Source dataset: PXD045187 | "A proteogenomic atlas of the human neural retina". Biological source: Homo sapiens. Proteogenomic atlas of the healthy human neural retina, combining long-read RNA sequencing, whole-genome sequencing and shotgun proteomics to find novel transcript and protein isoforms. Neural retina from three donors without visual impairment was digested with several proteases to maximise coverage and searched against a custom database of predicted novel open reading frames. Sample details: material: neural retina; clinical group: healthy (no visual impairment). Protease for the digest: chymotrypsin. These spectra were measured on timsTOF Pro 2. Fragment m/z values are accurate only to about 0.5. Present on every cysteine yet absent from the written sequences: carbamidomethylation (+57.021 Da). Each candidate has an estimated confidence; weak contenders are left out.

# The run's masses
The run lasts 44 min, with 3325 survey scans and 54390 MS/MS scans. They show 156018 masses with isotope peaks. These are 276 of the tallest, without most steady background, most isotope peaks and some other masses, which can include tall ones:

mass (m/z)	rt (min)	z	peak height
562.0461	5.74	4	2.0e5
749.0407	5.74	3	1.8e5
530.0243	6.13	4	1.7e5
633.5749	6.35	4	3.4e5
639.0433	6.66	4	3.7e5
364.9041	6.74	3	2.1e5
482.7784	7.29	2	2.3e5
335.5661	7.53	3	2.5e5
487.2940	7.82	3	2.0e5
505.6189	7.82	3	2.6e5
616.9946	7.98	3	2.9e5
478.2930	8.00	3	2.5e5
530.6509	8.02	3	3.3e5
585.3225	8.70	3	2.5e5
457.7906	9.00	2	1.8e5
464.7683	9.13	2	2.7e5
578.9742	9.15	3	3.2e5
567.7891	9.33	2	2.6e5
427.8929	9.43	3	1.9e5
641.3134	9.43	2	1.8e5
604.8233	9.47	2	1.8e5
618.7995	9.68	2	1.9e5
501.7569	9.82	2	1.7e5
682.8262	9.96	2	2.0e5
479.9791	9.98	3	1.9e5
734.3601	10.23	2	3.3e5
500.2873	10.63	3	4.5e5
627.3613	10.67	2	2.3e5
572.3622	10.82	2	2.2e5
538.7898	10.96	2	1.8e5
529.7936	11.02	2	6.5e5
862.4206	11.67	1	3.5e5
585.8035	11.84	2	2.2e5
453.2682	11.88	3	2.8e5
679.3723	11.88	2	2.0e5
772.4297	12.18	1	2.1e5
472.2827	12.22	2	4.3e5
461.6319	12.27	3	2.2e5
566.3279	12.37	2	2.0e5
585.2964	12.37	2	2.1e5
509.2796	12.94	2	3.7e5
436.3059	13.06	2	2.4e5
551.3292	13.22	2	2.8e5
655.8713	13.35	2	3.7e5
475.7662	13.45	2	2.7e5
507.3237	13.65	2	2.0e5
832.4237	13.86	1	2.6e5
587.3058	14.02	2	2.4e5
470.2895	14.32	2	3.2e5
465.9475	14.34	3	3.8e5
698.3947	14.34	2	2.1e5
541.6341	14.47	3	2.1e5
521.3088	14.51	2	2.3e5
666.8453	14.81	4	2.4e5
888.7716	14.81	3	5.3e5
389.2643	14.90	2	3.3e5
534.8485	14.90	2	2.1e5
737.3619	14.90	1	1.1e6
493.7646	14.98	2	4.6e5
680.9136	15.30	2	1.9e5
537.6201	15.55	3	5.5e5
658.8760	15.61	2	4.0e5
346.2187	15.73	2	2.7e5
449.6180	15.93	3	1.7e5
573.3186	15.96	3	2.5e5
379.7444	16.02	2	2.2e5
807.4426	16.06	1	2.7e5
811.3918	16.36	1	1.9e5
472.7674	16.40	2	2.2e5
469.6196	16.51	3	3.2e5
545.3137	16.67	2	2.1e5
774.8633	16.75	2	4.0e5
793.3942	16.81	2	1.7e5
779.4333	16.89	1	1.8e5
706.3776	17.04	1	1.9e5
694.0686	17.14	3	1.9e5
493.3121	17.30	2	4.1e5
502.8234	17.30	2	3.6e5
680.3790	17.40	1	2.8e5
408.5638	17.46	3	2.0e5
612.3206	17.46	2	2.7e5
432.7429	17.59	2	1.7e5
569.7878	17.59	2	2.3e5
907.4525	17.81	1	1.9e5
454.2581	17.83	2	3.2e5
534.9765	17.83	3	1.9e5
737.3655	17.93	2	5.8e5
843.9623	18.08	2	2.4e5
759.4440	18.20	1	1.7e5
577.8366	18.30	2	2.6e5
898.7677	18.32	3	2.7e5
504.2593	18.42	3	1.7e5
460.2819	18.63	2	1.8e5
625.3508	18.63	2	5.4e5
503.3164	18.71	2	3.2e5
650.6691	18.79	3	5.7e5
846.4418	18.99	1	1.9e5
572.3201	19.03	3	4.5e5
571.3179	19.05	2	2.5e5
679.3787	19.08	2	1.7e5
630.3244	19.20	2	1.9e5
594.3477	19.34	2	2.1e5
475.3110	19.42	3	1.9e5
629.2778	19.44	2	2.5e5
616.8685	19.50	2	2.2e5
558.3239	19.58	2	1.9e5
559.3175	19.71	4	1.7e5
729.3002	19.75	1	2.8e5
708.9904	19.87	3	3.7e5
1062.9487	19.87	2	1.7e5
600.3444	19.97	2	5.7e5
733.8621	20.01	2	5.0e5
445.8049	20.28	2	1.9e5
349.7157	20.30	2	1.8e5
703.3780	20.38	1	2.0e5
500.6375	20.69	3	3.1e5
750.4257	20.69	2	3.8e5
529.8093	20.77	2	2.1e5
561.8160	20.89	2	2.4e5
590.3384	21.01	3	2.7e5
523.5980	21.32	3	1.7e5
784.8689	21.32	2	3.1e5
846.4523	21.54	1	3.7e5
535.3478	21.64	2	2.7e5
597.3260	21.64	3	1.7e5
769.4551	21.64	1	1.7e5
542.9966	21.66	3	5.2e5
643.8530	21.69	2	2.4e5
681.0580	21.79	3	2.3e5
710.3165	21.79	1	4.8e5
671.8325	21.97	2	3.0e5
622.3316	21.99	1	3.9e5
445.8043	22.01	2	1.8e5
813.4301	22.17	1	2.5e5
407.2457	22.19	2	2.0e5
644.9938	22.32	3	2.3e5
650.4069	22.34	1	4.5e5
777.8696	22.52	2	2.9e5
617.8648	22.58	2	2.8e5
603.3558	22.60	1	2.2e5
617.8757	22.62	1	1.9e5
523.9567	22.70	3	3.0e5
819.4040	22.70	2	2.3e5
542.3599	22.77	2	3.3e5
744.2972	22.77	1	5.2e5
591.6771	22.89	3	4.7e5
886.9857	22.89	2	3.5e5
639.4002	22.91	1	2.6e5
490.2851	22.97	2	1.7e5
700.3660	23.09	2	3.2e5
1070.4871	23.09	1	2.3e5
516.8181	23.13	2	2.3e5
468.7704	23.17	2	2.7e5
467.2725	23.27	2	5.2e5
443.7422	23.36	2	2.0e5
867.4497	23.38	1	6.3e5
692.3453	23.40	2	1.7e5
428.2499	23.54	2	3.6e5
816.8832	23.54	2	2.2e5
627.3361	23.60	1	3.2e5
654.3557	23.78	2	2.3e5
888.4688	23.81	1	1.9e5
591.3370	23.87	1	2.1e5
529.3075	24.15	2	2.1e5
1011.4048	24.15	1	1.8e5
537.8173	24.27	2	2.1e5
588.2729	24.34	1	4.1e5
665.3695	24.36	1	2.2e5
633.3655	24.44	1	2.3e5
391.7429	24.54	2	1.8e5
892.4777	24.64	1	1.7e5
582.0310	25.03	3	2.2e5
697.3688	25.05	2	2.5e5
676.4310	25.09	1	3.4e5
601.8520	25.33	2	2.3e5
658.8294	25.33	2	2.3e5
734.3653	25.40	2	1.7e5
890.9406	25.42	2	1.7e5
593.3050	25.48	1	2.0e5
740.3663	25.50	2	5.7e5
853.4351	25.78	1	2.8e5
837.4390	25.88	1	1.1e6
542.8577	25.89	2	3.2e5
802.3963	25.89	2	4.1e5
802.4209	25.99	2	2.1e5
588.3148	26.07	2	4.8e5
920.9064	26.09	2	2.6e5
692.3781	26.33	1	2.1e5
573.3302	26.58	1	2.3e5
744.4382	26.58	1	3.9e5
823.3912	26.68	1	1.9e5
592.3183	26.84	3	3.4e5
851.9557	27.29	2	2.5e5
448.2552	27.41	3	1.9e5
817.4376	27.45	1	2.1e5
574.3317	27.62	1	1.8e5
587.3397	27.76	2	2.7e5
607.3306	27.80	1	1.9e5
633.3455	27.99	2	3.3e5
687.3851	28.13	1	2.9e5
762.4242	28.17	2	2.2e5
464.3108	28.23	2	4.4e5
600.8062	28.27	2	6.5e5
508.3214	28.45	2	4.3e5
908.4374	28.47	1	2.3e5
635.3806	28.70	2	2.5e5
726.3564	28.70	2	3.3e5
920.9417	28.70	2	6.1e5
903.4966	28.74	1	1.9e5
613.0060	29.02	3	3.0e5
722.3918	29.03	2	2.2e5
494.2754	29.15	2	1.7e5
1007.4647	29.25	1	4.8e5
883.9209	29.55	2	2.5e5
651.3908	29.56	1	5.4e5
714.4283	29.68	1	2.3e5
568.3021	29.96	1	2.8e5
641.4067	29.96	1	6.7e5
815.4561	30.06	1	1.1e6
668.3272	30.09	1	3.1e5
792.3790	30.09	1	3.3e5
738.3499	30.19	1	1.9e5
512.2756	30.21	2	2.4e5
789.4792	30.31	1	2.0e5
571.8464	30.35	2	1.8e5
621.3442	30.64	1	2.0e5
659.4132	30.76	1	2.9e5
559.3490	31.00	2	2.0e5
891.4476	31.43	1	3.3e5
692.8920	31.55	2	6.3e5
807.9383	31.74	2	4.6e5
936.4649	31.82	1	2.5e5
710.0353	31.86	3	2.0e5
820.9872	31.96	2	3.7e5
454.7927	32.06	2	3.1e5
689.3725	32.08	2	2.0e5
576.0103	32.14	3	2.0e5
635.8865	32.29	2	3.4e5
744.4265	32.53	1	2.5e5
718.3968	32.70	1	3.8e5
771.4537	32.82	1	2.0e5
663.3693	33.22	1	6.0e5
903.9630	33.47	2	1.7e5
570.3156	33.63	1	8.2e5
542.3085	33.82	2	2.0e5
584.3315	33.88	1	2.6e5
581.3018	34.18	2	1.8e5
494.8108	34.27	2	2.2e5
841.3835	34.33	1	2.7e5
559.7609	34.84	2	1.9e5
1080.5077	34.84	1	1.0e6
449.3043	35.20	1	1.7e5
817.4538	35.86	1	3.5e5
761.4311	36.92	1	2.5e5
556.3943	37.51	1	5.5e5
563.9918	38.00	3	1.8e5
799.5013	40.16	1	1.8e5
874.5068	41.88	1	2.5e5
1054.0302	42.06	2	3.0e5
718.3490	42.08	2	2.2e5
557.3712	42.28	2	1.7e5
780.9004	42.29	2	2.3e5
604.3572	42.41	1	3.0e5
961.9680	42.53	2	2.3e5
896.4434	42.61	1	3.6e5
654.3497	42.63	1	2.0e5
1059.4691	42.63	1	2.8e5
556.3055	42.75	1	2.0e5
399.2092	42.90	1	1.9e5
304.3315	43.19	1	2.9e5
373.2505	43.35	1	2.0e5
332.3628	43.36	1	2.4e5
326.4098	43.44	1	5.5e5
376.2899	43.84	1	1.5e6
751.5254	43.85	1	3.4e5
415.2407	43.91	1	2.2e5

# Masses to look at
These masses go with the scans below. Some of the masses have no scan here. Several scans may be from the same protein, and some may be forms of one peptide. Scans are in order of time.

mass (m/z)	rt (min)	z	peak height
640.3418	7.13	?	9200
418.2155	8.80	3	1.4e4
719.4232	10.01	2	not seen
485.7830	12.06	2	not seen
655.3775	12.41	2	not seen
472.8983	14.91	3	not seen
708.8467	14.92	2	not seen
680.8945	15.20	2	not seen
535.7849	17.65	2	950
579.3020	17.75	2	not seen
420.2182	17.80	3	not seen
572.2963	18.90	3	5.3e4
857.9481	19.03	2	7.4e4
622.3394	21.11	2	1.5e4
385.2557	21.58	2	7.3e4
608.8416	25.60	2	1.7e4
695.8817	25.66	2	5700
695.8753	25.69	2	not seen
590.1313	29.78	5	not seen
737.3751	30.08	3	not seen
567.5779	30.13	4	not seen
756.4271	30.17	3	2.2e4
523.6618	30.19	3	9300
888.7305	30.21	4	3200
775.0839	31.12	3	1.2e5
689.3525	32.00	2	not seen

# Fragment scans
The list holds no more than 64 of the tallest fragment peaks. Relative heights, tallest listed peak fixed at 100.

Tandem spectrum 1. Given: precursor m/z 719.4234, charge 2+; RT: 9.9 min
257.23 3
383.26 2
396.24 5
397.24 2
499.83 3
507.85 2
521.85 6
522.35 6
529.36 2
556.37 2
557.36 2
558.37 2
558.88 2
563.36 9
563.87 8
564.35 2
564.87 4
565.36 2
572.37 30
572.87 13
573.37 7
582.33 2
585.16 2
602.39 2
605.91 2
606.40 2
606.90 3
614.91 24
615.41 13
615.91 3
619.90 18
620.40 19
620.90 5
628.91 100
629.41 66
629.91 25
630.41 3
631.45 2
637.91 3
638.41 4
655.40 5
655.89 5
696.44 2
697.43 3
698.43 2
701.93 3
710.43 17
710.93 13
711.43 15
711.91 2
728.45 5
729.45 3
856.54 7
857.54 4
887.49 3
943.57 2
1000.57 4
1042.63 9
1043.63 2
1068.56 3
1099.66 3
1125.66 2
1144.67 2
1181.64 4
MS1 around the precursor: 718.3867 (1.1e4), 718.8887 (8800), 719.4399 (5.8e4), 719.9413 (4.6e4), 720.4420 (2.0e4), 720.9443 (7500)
Fragment ions: 257.23 (b2), 396.24 (y3), 397.24 (y3 isotope), 563.36 (b10-H2O^2), 572.37 (b10^2), 582.33 (y5), 619.90 (b11-H2O^2), 628.91 (b11^2), 655.40 (y11^2), 728.45 (b6), 729.45 (b6 isotope), 856.54 (b7), 857.54 (b7 isotope), 943.57 (b8), 1042.63 (b9), 1043.63 (b9 isotope), 1068.56 (y9), 1125.66 (b10-H2O), 1181.64 (y10)
Call: KKISRDKSVTIY
Assignment confidence: 0.99
Protein: S-arrestin (SAG, P10523)

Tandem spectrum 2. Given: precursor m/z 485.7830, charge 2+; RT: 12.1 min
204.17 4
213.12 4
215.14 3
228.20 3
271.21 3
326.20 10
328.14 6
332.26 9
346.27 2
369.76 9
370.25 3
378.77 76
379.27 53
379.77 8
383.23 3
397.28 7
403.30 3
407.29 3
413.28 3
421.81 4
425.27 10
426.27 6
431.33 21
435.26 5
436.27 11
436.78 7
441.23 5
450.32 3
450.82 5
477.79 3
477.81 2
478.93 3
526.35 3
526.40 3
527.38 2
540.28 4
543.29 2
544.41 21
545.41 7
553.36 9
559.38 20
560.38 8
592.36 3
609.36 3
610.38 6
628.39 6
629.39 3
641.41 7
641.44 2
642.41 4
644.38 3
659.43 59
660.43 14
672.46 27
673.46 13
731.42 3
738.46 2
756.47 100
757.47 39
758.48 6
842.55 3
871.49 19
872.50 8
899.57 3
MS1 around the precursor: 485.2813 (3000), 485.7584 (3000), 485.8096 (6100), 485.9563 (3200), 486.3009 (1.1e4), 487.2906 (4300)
Fragment ions: 204.17 (y2), 215.14 (b2), 332.26 (y3), 369.76 (y7-H2O^2), 378.77 (y7^2), 431.33 (y4), 436.27 (y8^2), 526.35 (y5-H2O), 540.28 (b5), 544.41 (y5), 545.41 (y5 isotope), 641.41 (y6-H2O), 659.43 (y6), 660.43 (y6 isotope), 738.46 (y7-H2O), 756.47 (y7), 757.47 (y7 isotope), 871.49 (y8), 872.50 (y8 isotope)
Call: VDPDLVKGK
Assignment confidence: 0.99
Protein: S-arrestin (SAG, P10523)

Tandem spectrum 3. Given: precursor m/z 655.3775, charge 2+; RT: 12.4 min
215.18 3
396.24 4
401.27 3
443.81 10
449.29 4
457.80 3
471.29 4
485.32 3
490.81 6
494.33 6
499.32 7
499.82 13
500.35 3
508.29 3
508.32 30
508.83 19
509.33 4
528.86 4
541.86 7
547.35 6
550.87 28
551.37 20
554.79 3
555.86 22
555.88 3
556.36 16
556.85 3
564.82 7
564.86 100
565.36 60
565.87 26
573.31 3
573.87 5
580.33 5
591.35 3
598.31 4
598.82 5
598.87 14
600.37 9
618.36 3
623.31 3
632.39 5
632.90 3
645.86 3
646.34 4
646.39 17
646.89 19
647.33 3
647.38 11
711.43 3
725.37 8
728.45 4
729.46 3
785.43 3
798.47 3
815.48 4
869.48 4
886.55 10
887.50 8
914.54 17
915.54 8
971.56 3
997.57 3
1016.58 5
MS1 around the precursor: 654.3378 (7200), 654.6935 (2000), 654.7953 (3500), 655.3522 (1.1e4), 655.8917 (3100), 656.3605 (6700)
Compared with scan 1, the neutral mass is about 128.09 Da lighter. The peaks in common include scan 1's y3. Moved by the same mass, divided by the ion's charge: scan 1's b6 to 600.37 (b5 here), b7 to 728.45 (b6 here), b8 to 815.48 (b7 here), b9 to 914.54 (b8 here), b10^2 to 508.32 (b9^2 here).
Fragment ions: 396.24 (y3), 485.32 (b4), 508.32 (b9^2), 564.86 (b10^2), 600.37 (b5), 646.39 (p-H2O^2), 711.43 (b6-NH3), 728.45 (b6), 798.47 (b7-NH3), 815.48 (b7), 886.55 (a8), 914.54 (b8), 915.54 (b8 isotope), 997.57 (b9-H2O)
Call: KISRDKSVTIY
Assignment confidence: 0.99
Protein: S-arrestin (SAG, P10523)

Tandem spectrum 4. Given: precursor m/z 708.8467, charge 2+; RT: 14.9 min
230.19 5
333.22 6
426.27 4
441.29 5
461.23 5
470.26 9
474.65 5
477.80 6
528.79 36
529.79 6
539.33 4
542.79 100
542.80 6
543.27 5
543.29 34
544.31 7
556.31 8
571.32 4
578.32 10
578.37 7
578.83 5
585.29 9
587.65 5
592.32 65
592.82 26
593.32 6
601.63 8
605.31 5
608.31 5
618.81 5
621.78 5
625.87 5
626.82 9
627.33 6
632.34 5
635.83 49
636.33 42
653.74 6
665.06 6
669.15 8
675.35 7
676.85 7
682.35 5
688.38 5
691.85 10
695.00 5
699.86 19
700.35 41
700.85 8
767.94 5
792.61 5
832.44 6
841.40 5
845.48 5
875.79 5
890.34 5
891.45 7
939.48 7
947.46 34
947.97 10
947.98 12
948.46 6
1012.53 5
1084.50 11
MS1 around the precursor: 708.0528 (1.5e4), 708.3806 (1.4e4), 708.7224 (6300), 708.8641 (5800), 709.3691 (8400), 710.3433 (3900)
Fragment ions: 333.22 (y3), 441.29 (b4), 470.26 (y4), 539.33 (b5-NH3), 542.79 (b9^2), 556.31 (b5), 585.29 (y5), 592.32 (b10^2), 626.82 (b11-H2O^2), 635.83 (b11^2), 699.86 (p-H2O^2), 832.44 (b7), 947.46 (b8), 1084.50 (b9)
Call: LGNRDYIDHVSQ
Assignment confidence: 0.99
Protein: S-arrestin (SAG, P10523)

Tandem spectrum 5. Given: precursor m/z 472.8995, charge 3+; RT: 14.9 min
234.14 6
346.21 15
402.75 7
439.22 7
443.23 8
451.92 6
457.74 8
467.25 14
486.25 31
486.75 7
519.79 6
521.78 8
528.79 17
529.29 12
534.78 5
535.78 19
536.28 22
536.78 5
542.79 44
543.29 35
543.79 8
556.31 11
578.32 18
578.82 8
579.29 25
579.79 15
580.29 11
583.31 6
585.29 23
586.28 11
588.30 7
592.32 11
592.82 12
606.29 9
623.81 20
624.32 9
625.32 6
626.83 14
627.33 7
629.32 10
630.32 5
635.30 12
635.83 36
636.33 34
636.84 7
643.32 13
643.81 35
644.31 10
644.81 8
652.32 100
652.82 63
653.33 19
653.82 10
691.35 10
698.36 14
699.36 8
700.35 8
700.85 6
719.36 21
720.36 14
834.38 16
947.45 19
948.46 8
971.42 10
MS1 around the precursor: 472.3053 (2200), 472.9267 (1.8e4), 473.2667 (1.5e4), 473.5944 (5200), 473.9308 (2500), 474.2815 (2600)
The same neutral mass as scan 4, in a different charge state and at about the same time. Recurring here: that scan's b5, b8, b9^2, b10^2, b11^2 and y5.
Fragment ions: 234.14 (y2), 467.25 (p-H2O^3), 542.79 (b9^2), 556.31 (b5), 583.31 (b10-H2O^2), 585.29 (y5), 586.28 (y5 isotope), 592.32 (b10^2), 623.81 (y10^2), 626.83 (b11-H2O^2), 635.83 (b11^2), 652.32 (y11^2), 698.36 (y6), 699.36 (y6 isotope), 719.36 (b6), 947.45 (b8), 948.46 (b8 isotope)
Call: LGNRDYIDHVSQ
Assignment confidence: 0.99
Protein: S-arrestin (SAG, P10523)

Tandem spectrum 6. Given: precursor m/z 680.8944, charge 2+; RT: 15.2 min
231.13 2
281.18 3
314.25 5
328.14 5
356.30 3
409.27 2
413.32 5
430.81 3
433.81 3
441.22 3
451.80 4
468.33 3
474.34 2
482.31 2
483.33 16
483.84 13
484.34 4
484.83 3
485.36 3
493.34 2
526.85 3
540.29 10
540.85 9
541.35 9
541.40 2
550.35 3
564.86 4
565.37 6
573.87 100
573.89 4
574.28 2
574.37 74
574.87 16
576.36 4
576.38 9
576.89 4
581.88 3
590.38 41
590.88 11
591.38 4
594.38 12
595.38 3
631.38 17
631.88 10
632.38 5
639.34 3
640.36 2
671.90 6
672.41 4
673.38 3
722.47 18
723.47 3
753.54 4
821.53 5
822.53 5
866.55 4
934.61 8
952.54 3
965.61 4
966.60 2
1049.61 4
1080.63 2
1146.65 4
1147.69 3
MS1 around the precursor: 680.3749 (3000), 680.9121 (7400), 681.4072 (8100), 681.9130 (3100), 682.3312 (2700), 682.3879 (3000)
Against scan 2, the neutral mass is about 390.22 Da heavier. Shared peaks include scan 2's b5. Shifted by that mass: that scan's y2 to 594.38 (y5 here), y3 to 722.47 (y6 here), y4 to 821.53 (y7 here), y5 to 934.61 (y8 here), y6 to 1049.61 (y9 here).
Fragment ions: 281.18 (y2), 540.29 (b5), 540.85 (b10^2), 573.87 (y10^2), 576.38 (y5-H2O), 590.38 (b11^2), 594.38 (y5), 595.38 (y5 isotope), 631.38 (y11^2), 639.34 (b6), 671.90 (p-H2O^2), 722.47 (y6), 723.47 (y6 isotope), 821.53 (y7), 934.61 (y8), 952.54 (b9), 1049.61 (y9), 1080.63 (b10), 1146.65 (y10), 1147.69 (y10 isotope)
Call: VDPDLVKGKKVY
Assignment confidence: 0.99
Protein: S-arrestin (SAG, P10523)

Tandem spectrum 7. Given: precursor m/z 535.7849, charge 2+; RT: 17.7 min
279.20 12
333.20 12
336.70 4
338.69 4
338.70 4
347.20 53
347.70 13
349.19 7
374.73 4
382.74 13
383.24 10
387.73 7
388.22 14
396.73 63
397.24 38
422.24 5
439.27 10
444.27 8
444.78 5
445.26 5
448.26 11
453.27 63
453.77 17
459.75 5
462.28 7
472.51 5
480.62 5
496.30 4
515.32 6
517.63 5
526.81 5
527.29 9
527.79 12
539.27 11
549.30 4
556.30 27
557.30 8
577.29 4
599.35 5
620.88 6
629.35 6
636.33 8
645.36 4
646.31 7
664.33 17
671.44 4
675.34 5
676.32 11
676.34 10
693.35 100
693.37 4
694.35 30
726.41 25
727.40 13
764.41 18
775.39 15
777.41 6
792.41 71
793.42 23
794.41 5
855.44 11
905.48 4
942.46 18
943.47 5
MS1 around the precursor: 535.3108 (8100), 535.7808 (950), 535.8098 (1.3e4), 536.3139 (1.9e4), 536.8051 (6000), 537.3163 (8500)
Fragment ions: 279.20 (y2), 347.20 (b6^2), 396.73 (b7^2), 453.27 (b8^2), 515.32 (y4), 526.81 (p-H2O^2), 539.27 (b5-NH3), 556.30 (b5), 557.30 (b5 isotope), 629.35 (y5), 675.34 (b6-H2O), 676.32 (b6-NH3), 693.35 (b6), 726.41 (y6), 727.40 (y6 isotope), 764.41 (a7), 775.39 (b7-NH3), 792.41 (b7), 793.42 (b7 isotope), 855.44 (y7), 905.48 (b8), 942.46 (y8), 943.47 (y8 isotope)
Call: KSEPNHVIF
Assignment confidence: 0.99
Protein: S-arrestin (SAG, P10523)

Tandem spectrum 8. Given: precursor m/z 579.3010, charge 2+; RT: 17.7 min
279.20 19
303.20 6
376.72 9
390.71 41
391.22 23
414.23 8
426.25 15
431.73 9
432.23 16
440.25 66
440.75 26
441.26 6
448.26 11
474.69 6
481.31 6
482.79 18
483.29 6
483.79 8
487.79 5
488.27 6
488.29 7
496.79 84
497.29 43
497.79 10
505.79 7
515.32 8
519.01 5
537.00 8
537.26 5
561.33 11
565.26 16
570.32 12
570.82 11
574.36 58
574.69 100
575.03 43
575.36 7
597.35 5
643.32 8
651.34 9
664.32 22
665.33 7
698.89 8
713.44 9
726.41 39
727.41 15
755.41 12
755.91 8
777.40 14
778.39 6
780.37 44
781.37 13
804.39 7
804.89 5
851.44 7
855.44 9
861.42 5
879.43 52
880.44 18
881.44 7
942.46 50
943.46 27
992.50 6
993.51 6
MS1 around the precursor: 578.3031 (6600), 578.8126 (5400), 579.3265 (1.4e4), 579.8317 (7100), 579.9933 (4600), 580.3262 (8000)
Against scan 7, this peptide measures about 87.03 Da heavier. Recurring here: scan 7's y2, y4, y6, y7 and y8. Moved by the same mass, divided by the ion's charge: that scan's b5 to 643.32 (b6 here), b6 to 780.37 (b7 here), b6^2 to 390.71 (b7^2 here), b7 to 879.43 (b8 here), b7^2 to 440.25 (b8^2 here).
Fragment ions: 279.20 (y2), 303.20 (b3), 390.71 (b7^2), 414.23 (b4-H2O), 432.23 (b4), 440.25 (b8^2), 496.79 (b9^2), 497.29 (y4-H2O), 515.32 (y4), 570.32 (p-H2O^2), 643.32 (b6), 726.41 (y6), 727.41 (y6 isotope), 780.37 (b7), 781.37 (b7 isotope), 851.44 (a8), 855.44 (y7), 861.42 (b8-H2O), 879.43 (b8), 880.44 (b8 isotope), 942.46 (y8), 943.46 (y8 isotope), 992.50 (b9)
Call: SKSEPNHVIF
Assignment confidence: 0.99
Protein: S-arrestin (SAG, P10523)

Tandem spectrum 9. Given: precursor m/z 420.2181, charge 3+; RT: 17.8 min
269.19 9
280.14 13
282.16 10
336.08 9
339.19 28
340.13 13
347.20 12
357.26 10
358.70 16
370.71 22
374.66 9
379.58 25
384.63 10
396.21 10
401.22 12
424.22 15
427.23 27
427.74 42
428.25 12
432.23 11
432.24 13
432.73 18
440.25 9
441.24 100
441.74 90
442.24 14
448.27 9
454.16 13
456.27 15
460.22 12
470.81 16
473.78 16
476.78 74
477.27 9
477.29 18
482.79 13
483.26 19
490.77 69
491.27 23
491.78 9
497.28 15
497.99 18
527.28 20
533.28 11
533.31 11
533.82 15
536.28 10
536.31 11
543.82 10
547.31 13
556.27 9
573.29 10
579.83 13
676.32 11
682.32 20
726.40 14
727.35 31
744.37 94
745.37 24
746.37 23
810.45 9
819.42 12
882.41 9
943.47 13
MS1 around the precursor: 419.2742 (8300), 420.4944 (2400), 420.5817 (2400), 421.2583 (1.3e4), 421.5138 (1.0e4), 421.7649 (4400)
Relative to scan 8, the neutral mass is about 101.05 Da heavier. The peaks in common include scan 8's y6. Shifted by that mass, divided by the ion's charge: scan 8's b4 to 533.31 (b5 here), b6 to 744.37 (b7 here), b7^2 to 441.24 (b8^2 here), b8^2 to 490.77 (b9^2 here), b9^2 to 547.31 (b10^2 here).
Fragment ions: 441.24 (b8^2), 490.77 (b9^2), 497.28 (y4-H2O), 533.31 (b5), 547.31 (b10^2), 726.40 (y6), 744.37 (b7), 745.37 (b7 isotope)
Call: TSKSEPNHVIF
Assignment confidence: 0.99
Protein: S-arrestin (SAG, P10523)

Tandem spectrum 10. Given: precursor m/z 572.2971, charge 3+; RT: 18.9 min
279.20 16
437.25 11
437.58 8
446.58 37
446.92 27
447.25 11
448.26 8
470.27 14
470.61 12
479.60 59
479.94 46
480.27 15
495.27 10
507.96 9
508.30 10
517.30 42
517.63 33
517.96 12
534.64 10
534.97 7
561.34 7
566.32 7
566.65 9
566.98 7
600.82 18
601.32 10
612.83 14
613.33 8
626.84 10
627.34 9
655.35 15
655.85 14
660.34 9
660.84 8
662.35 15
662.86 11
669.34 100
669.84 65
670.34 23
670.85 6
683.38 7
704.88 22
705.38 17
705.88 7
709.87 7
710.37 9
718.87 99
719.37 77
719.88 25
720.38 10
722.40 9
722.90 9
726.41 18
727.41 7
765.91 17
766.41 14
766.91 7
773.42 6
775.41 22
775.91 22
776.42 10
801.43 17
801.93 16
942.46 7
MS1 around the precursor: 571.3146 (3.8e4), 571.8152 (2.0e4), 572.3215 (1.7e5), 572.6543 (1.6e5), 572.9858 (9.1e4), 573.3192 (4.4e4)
Against scan 9, the neutral mass is about 456.24 Da heavier. Shared peaks include that scan's y6. Shifted by that mass, divided by the ion's charge: scan 9's b8^2 to 669.34 (b13^2 here), b9^2 to 718.87 (b14^2 here), b10^2 to 775.41 (b15^2 here).
Fragment ions: 279.20 (y2), 446.58 (b13^3), 479.60 (b14^3), 495.27 (b10^2), 517.30 (b15^3), 566.32 (p-H2O^3), 600.82 (b12^2), 627.34 (b7-H2O), 669.34 (b13^2), 709.87 (b14-H2O^2), 718.87 (b14^2), 722.40 (y13^2), 726.41 (y6), 727.41 (y6 isotope), 765.91 (y14^2), 773.42 (b8), 775.41 (b15^2), 801.43 (y15^2), 942.46 (y8)
Call: (ac)-AASGKTSKSEPNHVIF
Assignment confidence: 0.99
Protein: S-arrestin (SAG, P10523)

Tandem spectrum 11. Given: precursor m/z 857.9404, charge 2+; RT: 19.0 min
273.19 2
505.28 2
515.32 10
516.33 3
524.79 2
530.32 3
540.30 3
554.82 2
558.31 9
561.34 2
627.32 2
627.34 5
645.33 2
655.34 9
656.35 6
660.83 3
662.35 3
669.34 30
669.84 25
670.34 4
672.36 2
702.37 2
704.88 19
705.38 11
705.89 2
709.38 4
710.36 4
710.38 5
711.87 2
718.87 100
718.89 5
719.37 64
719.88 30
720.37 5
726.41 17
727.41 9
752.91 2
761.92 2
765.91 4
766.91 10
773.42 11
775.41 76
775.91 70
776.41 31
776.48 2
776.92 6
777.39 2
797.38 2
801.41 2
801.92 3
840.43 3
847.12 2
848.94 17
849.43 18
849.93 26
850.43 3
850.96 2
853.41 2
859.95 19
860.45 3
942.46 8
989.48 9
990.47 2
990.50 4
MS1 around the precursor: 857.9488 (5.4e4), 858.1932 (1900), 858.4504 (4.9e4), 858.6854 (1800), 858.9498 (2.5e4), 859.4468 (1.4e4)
The same neutral mass as scan 10, at another charge and at about the same time. Recurring here: that scan's b8, b13^2, b14^2, b15^2, y6, y8, y14^2 and y15^2.
Fragment ions: 515.32 (y4), 516.33 (y4 isotope), 530.32 (a6), 540.30 (b6-H2O), 558.31 (b6), 627.34 (b7-H2O), 645.33 (b7), 669.34 (b13^2), 709.38 (y6-NH3), 718.87 (b14^2), 726.41 (y6), 727.41 (y6 isotope), 765.91 (y14^2), 773.42 (b8), 775.41 (b15^2), 801.41 (y15^2), 848.94 (p-H2O^2), 860.45 (b9), 942.46 (y8), 989.48 (b10), 990.47 (b10 isotope)
Call: (ac)-AASGKTSKSEPNHVIF
Assignment confidence: 0.99
Protein: S-arrestin (SAG, P10523)

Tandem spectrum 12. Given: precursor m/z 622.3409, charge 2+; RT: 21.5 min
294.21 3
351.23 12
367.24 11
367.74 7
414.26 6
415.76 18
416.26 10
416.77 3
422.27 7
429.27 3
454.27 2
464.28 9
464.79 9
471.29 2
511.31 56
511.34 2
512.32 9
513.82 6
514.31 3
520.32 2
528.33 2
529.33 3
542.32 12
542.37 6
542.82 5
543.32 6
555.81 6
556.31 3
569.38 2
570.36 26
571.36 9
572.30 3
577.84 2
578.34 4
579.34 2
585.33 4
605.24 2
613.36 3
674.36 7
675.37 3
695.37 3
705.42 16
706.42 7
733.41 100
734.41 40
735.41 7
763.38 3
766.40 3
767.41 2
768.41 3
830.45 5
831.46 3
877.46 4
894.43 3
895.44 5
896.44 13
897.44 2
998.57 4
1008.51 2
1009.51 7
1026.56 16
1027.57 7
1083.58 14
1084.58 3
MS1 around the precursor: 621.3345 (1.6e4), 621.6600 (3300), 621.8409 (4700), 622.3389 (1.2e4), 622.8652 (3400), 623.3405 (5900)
Fragment ions: 367.24 (b6^2), 414.26 (y5), 415.76 (b7^2), 454.27 (b4-NH3), 464.28 (b8^2), 471.29 (b4), 511.31 (y6), 542.32 (a5), 570.36 (b5), 571.36 (b5 isotope), 613.36 (p-H2O^2), 674.36 (y7), 675.37 (y7 isotope), 705.42 (a6), 733.41 (b6), 734.41 (b6 isotope), 830.45 (b7), 831.46 (b7 isotope), 998.57 (a9), 1008.51 (b9-H2O), 1009.51 (b9-NH3), 1026.56 (b9), 1027.57 (b9 isotope), 1083.58 (b10), 1084.58 (b10 isotope)
Call: SRVQVYPPVGAA
Assignment confidence: 0.99
Protein: S-arrestin (SAG, P10523)

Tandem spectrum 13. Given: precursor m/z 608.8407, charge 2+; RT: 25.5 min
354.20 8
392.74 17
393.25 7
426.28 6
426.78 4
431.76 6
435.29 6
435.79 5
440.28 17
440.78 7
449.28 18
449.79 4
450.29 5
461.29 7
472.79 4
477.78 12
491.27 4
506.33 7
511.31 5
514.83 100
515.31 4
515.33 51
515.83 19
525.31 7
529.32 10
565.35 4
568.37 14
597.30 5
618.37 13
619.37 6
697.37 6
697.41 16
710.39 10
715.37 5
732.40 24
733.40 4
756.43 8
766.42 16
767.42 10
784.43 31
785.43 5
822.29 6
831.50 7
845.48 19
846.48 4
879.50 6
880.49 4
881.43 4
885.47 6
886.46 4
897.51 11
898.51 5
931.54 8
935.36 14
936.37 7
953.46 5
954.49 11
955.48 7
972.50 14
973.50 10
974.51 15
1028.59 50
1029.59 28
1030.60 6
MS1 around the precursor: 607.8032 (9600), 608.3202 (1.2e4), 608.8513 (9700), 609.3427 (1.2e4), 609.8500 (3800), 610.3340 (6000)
Fragment ions: 461.29 (y4), 514.83 (y9^2), 515.33 (b5), 756.43 (b7), 885.47 (b8), 886.46 (b8 isotope), 931.54 (y8), 954.49 (b9-H2O), 972.50 (b9), 973.50 (b9 isotope), 1028.59 (y9), 1029.59 (y9 isotope)
Call: STPTKLQESLL
Assignment confidence: 0.99
Protein: S-arrestin (SAG, P10523)

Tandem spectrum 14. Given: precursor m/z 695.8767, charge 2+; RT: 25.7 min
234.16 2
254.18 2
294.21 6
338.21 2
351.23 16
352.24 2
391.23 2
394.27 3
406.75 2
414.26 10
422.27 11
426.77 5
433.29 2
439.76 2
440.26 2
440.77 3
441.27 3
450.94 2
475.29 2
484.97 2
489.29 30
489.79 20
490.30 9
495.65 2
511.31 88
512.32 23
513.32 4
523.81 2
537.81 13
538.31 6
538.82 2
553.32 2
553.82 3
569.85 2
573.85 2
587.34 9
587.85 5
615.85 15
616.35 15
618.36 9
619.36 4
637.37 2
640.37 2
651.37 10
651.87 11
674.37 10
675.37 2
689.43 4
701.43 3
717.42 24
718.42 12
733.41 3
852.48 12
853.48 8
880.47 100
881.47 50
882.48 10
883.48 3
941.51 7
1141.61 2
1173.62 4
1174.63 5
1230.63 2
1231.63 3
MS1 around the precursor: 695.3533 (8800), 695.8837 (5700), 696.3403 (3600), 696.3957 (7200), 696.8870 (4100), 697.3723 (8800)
Relative to scan 12, this peptide measures about 147.07 Da heavier. Recurring here: scan 12's y5, y6 and y7. Shifted by that mass, divided by the ion's charge: scan 12's b4 to 618.36 (b5 here), b5 to 717.42 (b6 here), b6 to 880.47 (b7 here), b7^2 to 489.29 (b8^2 here), b8^2 to 537.81 (b9^2 here).
Fragment ions: 391.23 (b3), 414.26 (y5), 489.29 (b8^2), 490.30 (b4), 511.31 (y6), 512.32 (y6 isotope), 537.81 (b9^2), 587.34 (b10^2), 615.85 (b11^2), 618.36 (b5), 619.36 (b5 isotope), 651.37 (b12^2), 674.37 (y7), 675.37 (y7 isotope), 689.43 (a6), 717.42 (b6), 718.42 (b6 isotope), 852.48 (a7), 880.47 (b7), 881.47 (b7 isotope), 1173.62 (b10), 1230.63 (b11)
Call: FSRVQVYPPVGAA
Assignment confidence: 0.99
Protein: S-arrestin (SAG, P10523)

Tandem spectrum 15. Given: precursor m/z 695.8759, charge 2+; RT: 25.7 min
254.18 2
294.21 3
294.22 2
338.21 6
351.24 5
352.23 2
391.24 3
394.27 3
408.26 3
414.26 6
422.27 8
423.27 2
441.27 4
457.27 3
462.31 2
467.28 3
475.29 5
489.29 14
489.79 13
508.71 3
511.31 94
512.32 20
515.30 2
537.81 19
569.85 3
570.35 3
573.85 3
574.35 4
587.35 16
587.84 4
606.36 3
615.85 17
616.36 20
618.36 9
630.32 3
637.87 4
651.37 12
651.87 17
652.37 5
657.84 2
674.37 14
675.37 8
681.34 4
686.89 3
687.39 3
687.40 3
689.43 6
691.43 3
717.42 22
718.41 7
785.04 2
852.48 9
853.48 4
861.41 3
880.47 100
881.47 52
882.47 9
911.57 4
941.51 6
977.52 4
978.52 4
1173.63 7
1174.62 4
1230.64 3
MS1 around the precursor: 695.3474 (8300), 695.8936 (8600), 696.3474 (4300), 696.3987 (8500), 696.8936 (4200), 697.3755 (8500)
Same precursor as scan 14 and at about the same time. The peaks in common include that scan's b10, b10^2, b11, b11^2, b12^2, y5, y6 and y7.
Fragment ions: 391.24 (b3), 414.26 (y5), 462.31 (a4), 489.29 (b8^2), 511.31 (y6), 512.32 (y6 isotope), 537.81 (b9^2), 587.35 (b10^2), 615.85 (b11^2), 618.36 (b5), 651.37 (b12^2), 674.37 (y7), 686.89 (p-H2O^2), 689.43 (a6), 717.42 (b6), 718.41 (b6 isotope), 852.48 (a7), 880.47 (b7), 881.47 (b7 isotope), 977.52 (b8), 1173.63 (b10), 1174.62 (b10 isotope), 1230.64 (b11)
Call: FSRVQVYPPVGAA
Assignment confidence: 0.99
Protein: S-arrestin (SAG, P10523)

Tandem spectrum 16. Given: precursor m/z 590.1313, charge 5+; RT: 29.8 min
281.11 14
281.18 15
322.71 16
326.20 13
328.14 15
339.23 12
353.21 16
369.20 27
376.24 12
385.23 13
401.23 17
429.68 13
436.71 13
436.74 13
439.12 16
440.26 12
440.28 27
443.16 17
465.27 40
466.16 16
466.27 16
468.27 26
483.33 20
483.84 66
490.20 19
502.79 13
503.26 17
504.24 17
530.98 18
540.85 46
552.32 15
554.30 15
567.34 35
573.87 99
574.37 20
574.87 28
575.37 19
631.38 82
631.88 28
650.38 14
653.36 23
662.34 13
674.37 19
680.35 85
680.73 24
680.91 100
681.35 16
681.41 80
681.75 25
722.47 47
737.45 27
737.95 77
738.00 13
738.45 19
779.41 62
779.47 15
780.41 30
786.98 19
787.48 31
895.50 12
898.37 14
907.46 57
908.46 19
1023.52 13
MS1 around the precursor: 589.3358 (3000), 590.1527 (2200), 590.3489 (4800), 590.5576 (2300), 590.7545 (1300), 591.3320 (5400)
Relative to scan 6, this peptide measures about 1585.85 Da heavier. Shared peaks include that scan's y2, y6, y10^2 and y11^2.
Fragment ions: 281.18 (y2), 465.27 (b4), 466.16 (b4 isotope), 502.79 (b9^2), 552.32 (b5), 573.87 (y10^2), 631.38 (y11^2), 662.34 (b6-H2O), 680.35 (b6), 680.91 (y19^3 or y12^2), 722.47 (y6), 737.45 (y13^2 or b14^2), 779.41 (b7), 786.98 (y14^2), 907.46 (b8), 908.46 (b8 isotope)
Call: IDHVSQVQPVDGVVLVDPDLVKGKKVY
Assignment confidence: 0.99
Protein: S-arrestin (SAG, P10523)

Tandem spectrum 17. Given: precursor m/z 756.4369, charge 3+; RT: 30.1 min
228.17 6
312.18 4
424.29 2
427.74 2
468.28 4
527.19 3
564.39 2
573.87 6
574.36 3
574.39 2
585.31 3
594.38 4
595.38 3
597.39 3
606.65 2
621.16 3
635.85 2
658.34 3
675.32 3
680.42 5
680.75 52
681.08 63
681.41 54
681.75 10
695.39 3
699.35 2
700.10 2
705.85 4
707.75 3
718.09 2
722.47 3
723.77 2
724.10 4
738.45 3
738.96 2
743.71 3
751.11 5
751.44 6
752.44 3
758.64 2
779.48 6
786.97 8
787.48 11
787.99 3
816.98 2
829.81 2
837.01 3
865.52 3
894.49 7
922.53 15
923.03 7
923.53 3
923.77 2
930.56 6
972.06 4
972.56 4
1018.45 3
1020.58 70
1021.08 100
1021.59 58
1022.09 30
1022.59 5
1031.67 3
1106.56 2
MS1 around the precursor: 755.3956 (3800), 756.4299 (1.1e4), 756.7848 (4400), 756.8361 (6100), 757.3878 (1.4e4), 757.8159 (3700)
Against scan 16, the neutral mass is about 679.33 Da lighter. Shared peaks include scan 16's y6, y10^2 and y14^2. Moved by the same mass: scan 16's b8 to 228.17 (b2 here).
Fragment ions: 228.17 (b2), 424.29 (b4), 573.87 (y10^2), 594.38 (y5), 681.08 (y12^2), 695.39 (b7), 722.47 (y6), 786.97 (y14^2), 922.53 (y17^2), 972.06 (y18^2), 1021.08 (y19^2), 1031.67 (y9-H2O)
Call: VQPVDGVVLVDPDLVKGKKVY
Assignment confidence: 0.99
Protein: S-arrestin (SAG, P10523)

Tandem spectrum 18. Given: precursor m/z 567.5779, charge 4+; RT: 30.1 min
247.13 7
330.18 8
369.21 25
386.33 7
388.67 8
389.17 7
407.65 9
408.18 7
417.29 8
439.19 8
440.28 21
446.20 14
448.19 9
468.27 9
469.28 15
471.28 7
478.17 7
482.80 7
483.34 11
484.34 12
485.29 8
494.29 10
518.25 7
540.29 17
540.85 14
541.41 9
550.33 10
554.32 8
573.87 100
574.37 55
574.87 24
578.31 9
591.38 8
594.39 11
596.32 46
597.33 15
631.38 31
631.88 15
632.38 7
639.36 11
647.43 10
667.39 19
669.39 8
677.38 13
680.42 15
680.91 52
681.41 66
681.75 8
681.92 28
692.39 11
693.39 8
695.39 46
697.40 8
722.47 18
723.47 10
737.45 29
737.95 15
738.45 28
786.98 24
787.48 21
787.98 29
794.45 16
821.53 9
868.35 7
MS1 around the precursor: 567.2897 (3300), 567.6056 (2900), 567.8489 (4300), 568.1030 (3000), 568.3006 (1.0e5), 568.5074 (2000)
Same neutral mass as scan 17, at another charge and at about the same time. Shared peaks include that scan's b7, y5, y6, y10^2 and y14^2.
Fragment ions: 573.87 (y10^2), 578.31 (b6-H2O), 594.39 (y5), 596.32 (b6), 597.33 (b6 isotope), 631.38 (y11^2), 667.39 (b13^2 or a7), 677.38 (b7-H2O), 680.91 (y12^2 or y19^3), 695.39 (b7), 722.47 (y6), 723.47 (y6 isotope), 737.45 (y13^2), 786.98 (y14^2), 794.45 (b8), 821.53 (y7)
Call: VQPVDGVVLVDPDLVKGKKVY
Assignment confidence: 0.99
Protein: S-arrestin (SAG, P10523)

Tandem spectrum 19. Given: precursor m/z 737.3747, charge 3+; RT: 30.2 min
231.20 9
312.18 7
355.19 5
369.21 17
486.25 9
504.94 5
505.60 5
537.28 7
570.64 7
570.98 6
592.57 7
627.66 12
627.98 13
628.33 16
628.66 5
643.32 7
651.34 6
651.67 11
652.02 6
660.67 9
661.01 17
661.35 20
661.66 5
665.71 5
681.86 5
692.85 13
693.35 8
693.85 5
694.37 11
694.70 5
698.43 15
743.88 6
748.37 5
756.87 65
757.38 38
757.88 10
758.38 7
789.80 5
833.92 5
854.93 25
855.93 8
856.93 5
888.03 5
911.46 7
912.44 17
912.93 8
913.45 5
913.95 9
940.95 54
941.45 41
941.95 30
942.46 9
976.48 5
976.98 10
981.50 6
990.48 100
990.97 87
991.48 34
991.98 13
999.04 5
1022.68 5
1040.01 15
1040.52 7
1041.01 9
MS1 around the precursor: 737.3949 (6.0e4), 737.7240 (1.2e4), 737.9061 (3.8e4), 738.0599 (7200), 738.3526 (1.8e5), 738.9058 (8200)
Fragment ions: 231.20 (y2), 312.18 (y3-H2O), 369.21 (y4-H2O), 486.25 (b8^2), 627.98 (b17^3), 643.32 (b11^2), 661.01 (b18^3), 692.85 (b12^2), 698.43 (y7), 756.87 (b13^2), 854.93 (b15^2), 912.44 (b16^2), 940.95 (b17^2), 990.48 (b18^2), 1040.01 (b19^2)
Call: GNRDYIDHVSQVQPVDGVVL
Assignment confidence: 0.99
Protein: S-arrestin (SAG, P10523)

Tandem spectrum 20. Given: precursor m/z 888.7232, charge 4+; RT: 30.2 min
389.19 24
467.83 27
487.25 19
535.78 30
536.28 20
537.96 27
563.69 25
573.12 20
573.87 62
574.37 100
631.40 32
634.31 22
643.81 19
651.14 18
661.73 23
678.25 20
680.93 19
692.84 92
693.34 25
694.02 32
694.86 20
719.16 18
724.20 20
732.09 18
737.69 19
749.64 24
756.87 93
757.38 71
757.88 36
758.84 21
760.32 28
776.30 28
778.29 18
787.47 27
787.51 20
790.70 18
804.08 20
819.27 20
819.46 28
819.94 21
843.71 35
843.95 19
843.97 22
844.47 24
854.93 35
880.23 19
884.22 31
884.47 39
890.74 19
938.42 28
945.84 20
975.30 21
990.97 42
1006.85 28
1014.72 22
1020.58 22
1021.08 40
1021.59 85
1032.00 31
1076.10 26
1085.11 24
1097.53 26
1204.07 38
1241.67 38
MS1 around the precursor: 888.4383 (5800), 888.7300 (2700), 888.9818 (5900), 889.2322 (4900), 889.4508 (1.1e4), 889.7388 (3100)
Against scan 18, this peptide measures about 1284.58 Da heavier. Shared peaks include scan 18's y10^2, y11^2 and y13^2.
Fragment ions: 467.83 (y8^2), 535.78 (b9^2), 573.87 (y10^2), 631.40 (y11^2), 680.93 (y12^2 or y19^3), 692.84 (b12^2), 719.16 (b6), 737.69 (y13^2), 756.87 (b13^2 or y21^3), 854.93 (b15^2), 884.47 (p-H2O^4), 990.97 (b18^2), 1021.08 (y19^2), 1085.11 (y20^2), 1204.07 (b22^2), 1241.67 (y23^2)
Call: GNRDYIDHVSQVQPVDGVVLVDPDLVKGKKVY
Assignment confidence: 0.90
Protein: S-arrestin (SAG, P10523)

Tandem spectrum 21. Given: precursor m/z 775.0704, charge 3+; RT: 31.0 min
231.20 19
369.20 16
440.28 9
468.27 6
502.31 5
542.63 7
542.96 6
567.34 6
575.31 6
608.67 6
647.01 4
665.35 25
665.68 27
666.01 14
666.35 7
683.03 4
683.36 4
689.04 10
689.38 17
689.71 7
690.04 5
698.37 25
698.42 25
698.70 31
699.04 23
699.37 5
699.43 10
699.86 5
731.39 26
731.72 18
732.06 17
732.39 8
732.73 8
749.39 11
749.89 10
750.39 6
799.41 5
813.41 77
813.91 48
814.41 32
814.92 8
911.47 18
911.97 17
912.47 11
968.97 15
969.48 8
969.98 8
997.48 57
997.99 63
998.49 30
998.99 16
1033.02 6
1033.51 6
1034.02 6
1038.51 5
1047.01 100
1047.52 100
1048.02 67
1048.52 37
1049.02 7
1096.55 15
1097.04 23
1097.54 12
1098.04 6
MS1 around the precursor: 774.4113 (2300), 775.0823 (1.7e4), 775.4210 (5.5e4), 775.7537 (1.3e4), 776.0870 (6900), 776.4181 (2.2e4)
Against scan 19, this peptide measures about 113.09 Da heavier. The peaks in common include that scan's y2 and y7. Shifted by that mass, divided by the ion's charge: scan 19's b12^2 to 749.39 (b13^2 here), b13^2 to 813.41 (b14^2 here), b15^2 to 911.47 (b16^2 here), b16^2 to 968.97 (b17^2 here), b17^2 to 997.99 (b18^2 here).
Fragment ions: 231.20 (y2), 369.20 (y4-H2O), 502.31 (y5), 665.68 (b18^3), 689.38 (y13^2), 698.37 (y7), 731.72 (b20^3 or y20-H2O^3), 749.39 (b13^2), 813.41 (b14^2), 911.47 (b16^2), 968.97 (b17^2), 997.99 (b18^2), 1047.52 (b19^2), 1096.55 (b20^2 or y20-H2O^2)
Call: LGNRDYIDHVSQVQPVDGVVL
Assignment confidence: 0.99
Protein: S-arrestin (SAG, P10523)

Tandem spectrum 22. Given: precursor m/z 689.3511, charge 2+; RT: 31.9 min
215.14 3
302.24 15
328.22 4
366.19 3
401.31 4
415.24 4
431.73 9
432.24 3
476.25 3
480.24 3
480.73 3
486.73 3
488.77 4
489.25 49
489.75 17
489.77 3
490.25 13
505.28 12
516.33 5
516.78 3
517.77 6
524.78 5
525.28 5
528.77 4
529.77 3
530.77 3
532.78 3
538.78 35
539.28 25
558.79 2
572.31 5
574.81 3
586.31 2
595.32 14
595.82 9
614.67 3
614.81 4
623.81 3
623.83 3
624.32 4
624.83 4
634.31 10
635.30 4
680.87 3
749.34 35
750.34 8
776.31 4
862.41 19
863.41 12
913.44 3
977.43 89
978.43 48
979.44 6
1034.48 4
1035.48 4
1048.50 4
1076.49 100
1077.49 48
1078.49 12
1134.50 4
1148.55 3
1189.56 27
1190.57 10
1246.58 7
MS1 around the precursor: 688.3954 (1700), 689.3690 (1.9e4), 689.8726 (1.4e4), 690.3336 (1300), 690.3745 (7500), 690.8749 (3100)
Fragment ions: 302.24 (y3), 401.31 (y4), 431.73 (b7^2), 489.25 (b8^2), 505.28 (b4), 516.33 (y5), 538.78 (b9^2), 595.32 (b10^2), 634.31 (b5), 635.30 (b5 isotope), 749.34 (b6), 750.34 (b6 isotope), 862.41 (b7), 863.41 (b7 isotope), 977.43 (b8), 978.43 (b8 isotope), 1048.50 (a9), 1076.49 (b9), 1077.49 (b9 isotope), 1189.56 (b10), 1190.57 (b10 isotope), 1246.58 (b11)
Call: RYGQEDIDVIGL
Assignment confidence: 0.99
Protein: S-arrestin (SAG, P10523)

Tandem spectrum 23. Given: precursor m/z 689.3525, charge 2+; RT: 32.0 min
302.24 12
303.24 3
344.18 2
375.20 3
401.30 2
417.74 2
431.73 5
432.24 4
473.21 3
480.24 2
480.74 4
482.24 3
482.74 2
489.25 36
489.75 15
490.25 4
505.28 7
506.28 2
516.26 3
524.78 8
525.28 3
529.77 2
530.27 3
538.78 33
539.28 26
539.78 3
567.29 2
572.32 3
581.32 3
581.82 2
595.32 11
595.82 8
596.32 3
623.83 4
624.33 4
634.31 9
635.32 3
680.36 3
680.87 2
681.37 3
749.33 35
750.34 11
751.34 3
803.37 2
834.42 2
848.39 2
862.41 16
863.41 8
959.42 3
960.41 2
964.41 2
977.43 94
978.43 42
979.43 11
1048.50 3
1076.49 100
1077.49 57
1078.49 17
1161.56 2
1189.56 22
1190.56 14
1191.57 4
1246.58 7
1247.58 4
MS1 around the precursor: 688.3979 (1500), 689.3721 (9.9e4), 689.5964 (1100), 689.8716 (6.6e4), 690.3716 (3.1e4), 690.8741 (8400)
Same precursor as scan 22 and at about the same time. The peaks in common include that scan's b9, b9^2, b10, b10^2, b11, y3, y4 and y5.
Fragment ions: 302.24 (y3), 401.30 (y4), 489.25 (b8^2), 505.28 (b4), 506.28 (b4 isotope), 516.26 (y5), 538.78 (b9^2), 595.32 (b10^2), 634.31 (b5), 635.32 (b5 isotope), 680.36 (p-H2O^2), 749.33 (b6), 750.34 (b6 isotope), 834.42 (a7), 862.41 (b7), 863.41 (b7 isotope), 959.42 (b8-H2O), 977.43 (b8), 978.43 (b8 isotope), 1048.50 (a9), 1076.49 (b9), 1077.49 (b9 isotope), 1189.56 (b10), 1190.56 (b10 isotope), 1246.58 (b11), 1247.58 (b11 isotope)
Call: RYGQEDIDVIGL
Assignment confidence: 0.99
Protein: S-arrestin (SAG, P10523)

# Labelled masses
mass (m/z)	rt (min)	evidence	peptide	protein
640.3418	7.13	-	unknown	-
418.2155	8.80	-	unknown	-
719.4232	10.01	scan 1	KKISRDKSVTIY	SAG
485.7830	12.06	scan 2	VDPDLVKGK	SAG
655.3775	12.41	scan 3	KISRDKSVTIY	SAG
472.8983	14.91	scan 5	LGNRDYIDHVSQ	SAG
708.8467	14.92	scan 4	LGNRDYIDHVSQ	SAG
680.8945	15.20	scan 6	VDPDLVKGKKVY	SAG
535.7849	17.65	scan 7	KSEPNHVIF	SAG
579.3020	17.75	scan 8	SKSEPNHVIF	SAG
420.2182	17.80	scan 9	TSKSEPNHVIF	SAG
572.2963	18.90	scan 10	(ac)-AASGKTSKSEPNHVIF	SAG
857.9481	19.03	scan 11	(ac)-AASGKTSKSEPNHVIF	SAG
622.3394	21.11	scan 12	SRVQVYPPVGAA	SAG
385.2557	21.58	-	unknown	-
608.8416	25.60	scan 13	STPTKLQESLL	SAG
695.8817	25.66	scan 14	FSRVQVYPPVGAA	SAG
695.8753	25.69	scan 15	FSRVQVYPPVGAA	SAG
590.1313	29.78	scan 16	IDHVSQVQPVDGVVLVDPDLVKGKKVY	SAG
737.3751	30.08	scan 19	GNRDYIDHVSQVQPVDGVVL	SAG
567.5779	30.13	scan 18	VQPVDGVVLVDPDLVKGKKVY	SAG
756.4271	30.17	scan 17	VQPVDGVVLVDPDLVKGKKVY	SAG
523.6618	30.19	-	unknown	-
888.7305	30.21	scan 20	GNRDYIDHVSQVQPVDGVVLVDPDLVKGKKVY	SAG
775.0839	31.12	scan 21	LGNRDYIDHVSQVQPVDGVVL	SAG
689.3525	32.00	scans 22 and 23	RYGQEDIDVIGL	SAG

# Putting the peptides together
- Scans 1, 2, 3, 4, 5, 6, 7, 8, 9, 10, 11, 12, 13, 14, 15, 16, 17, 18, 19, 20, 21, 22 and 23: 18 peptides of S-arrestin (SAG, P10523). These scans cover residues 2-62, 70-81 and 89-112 of its 405 residues.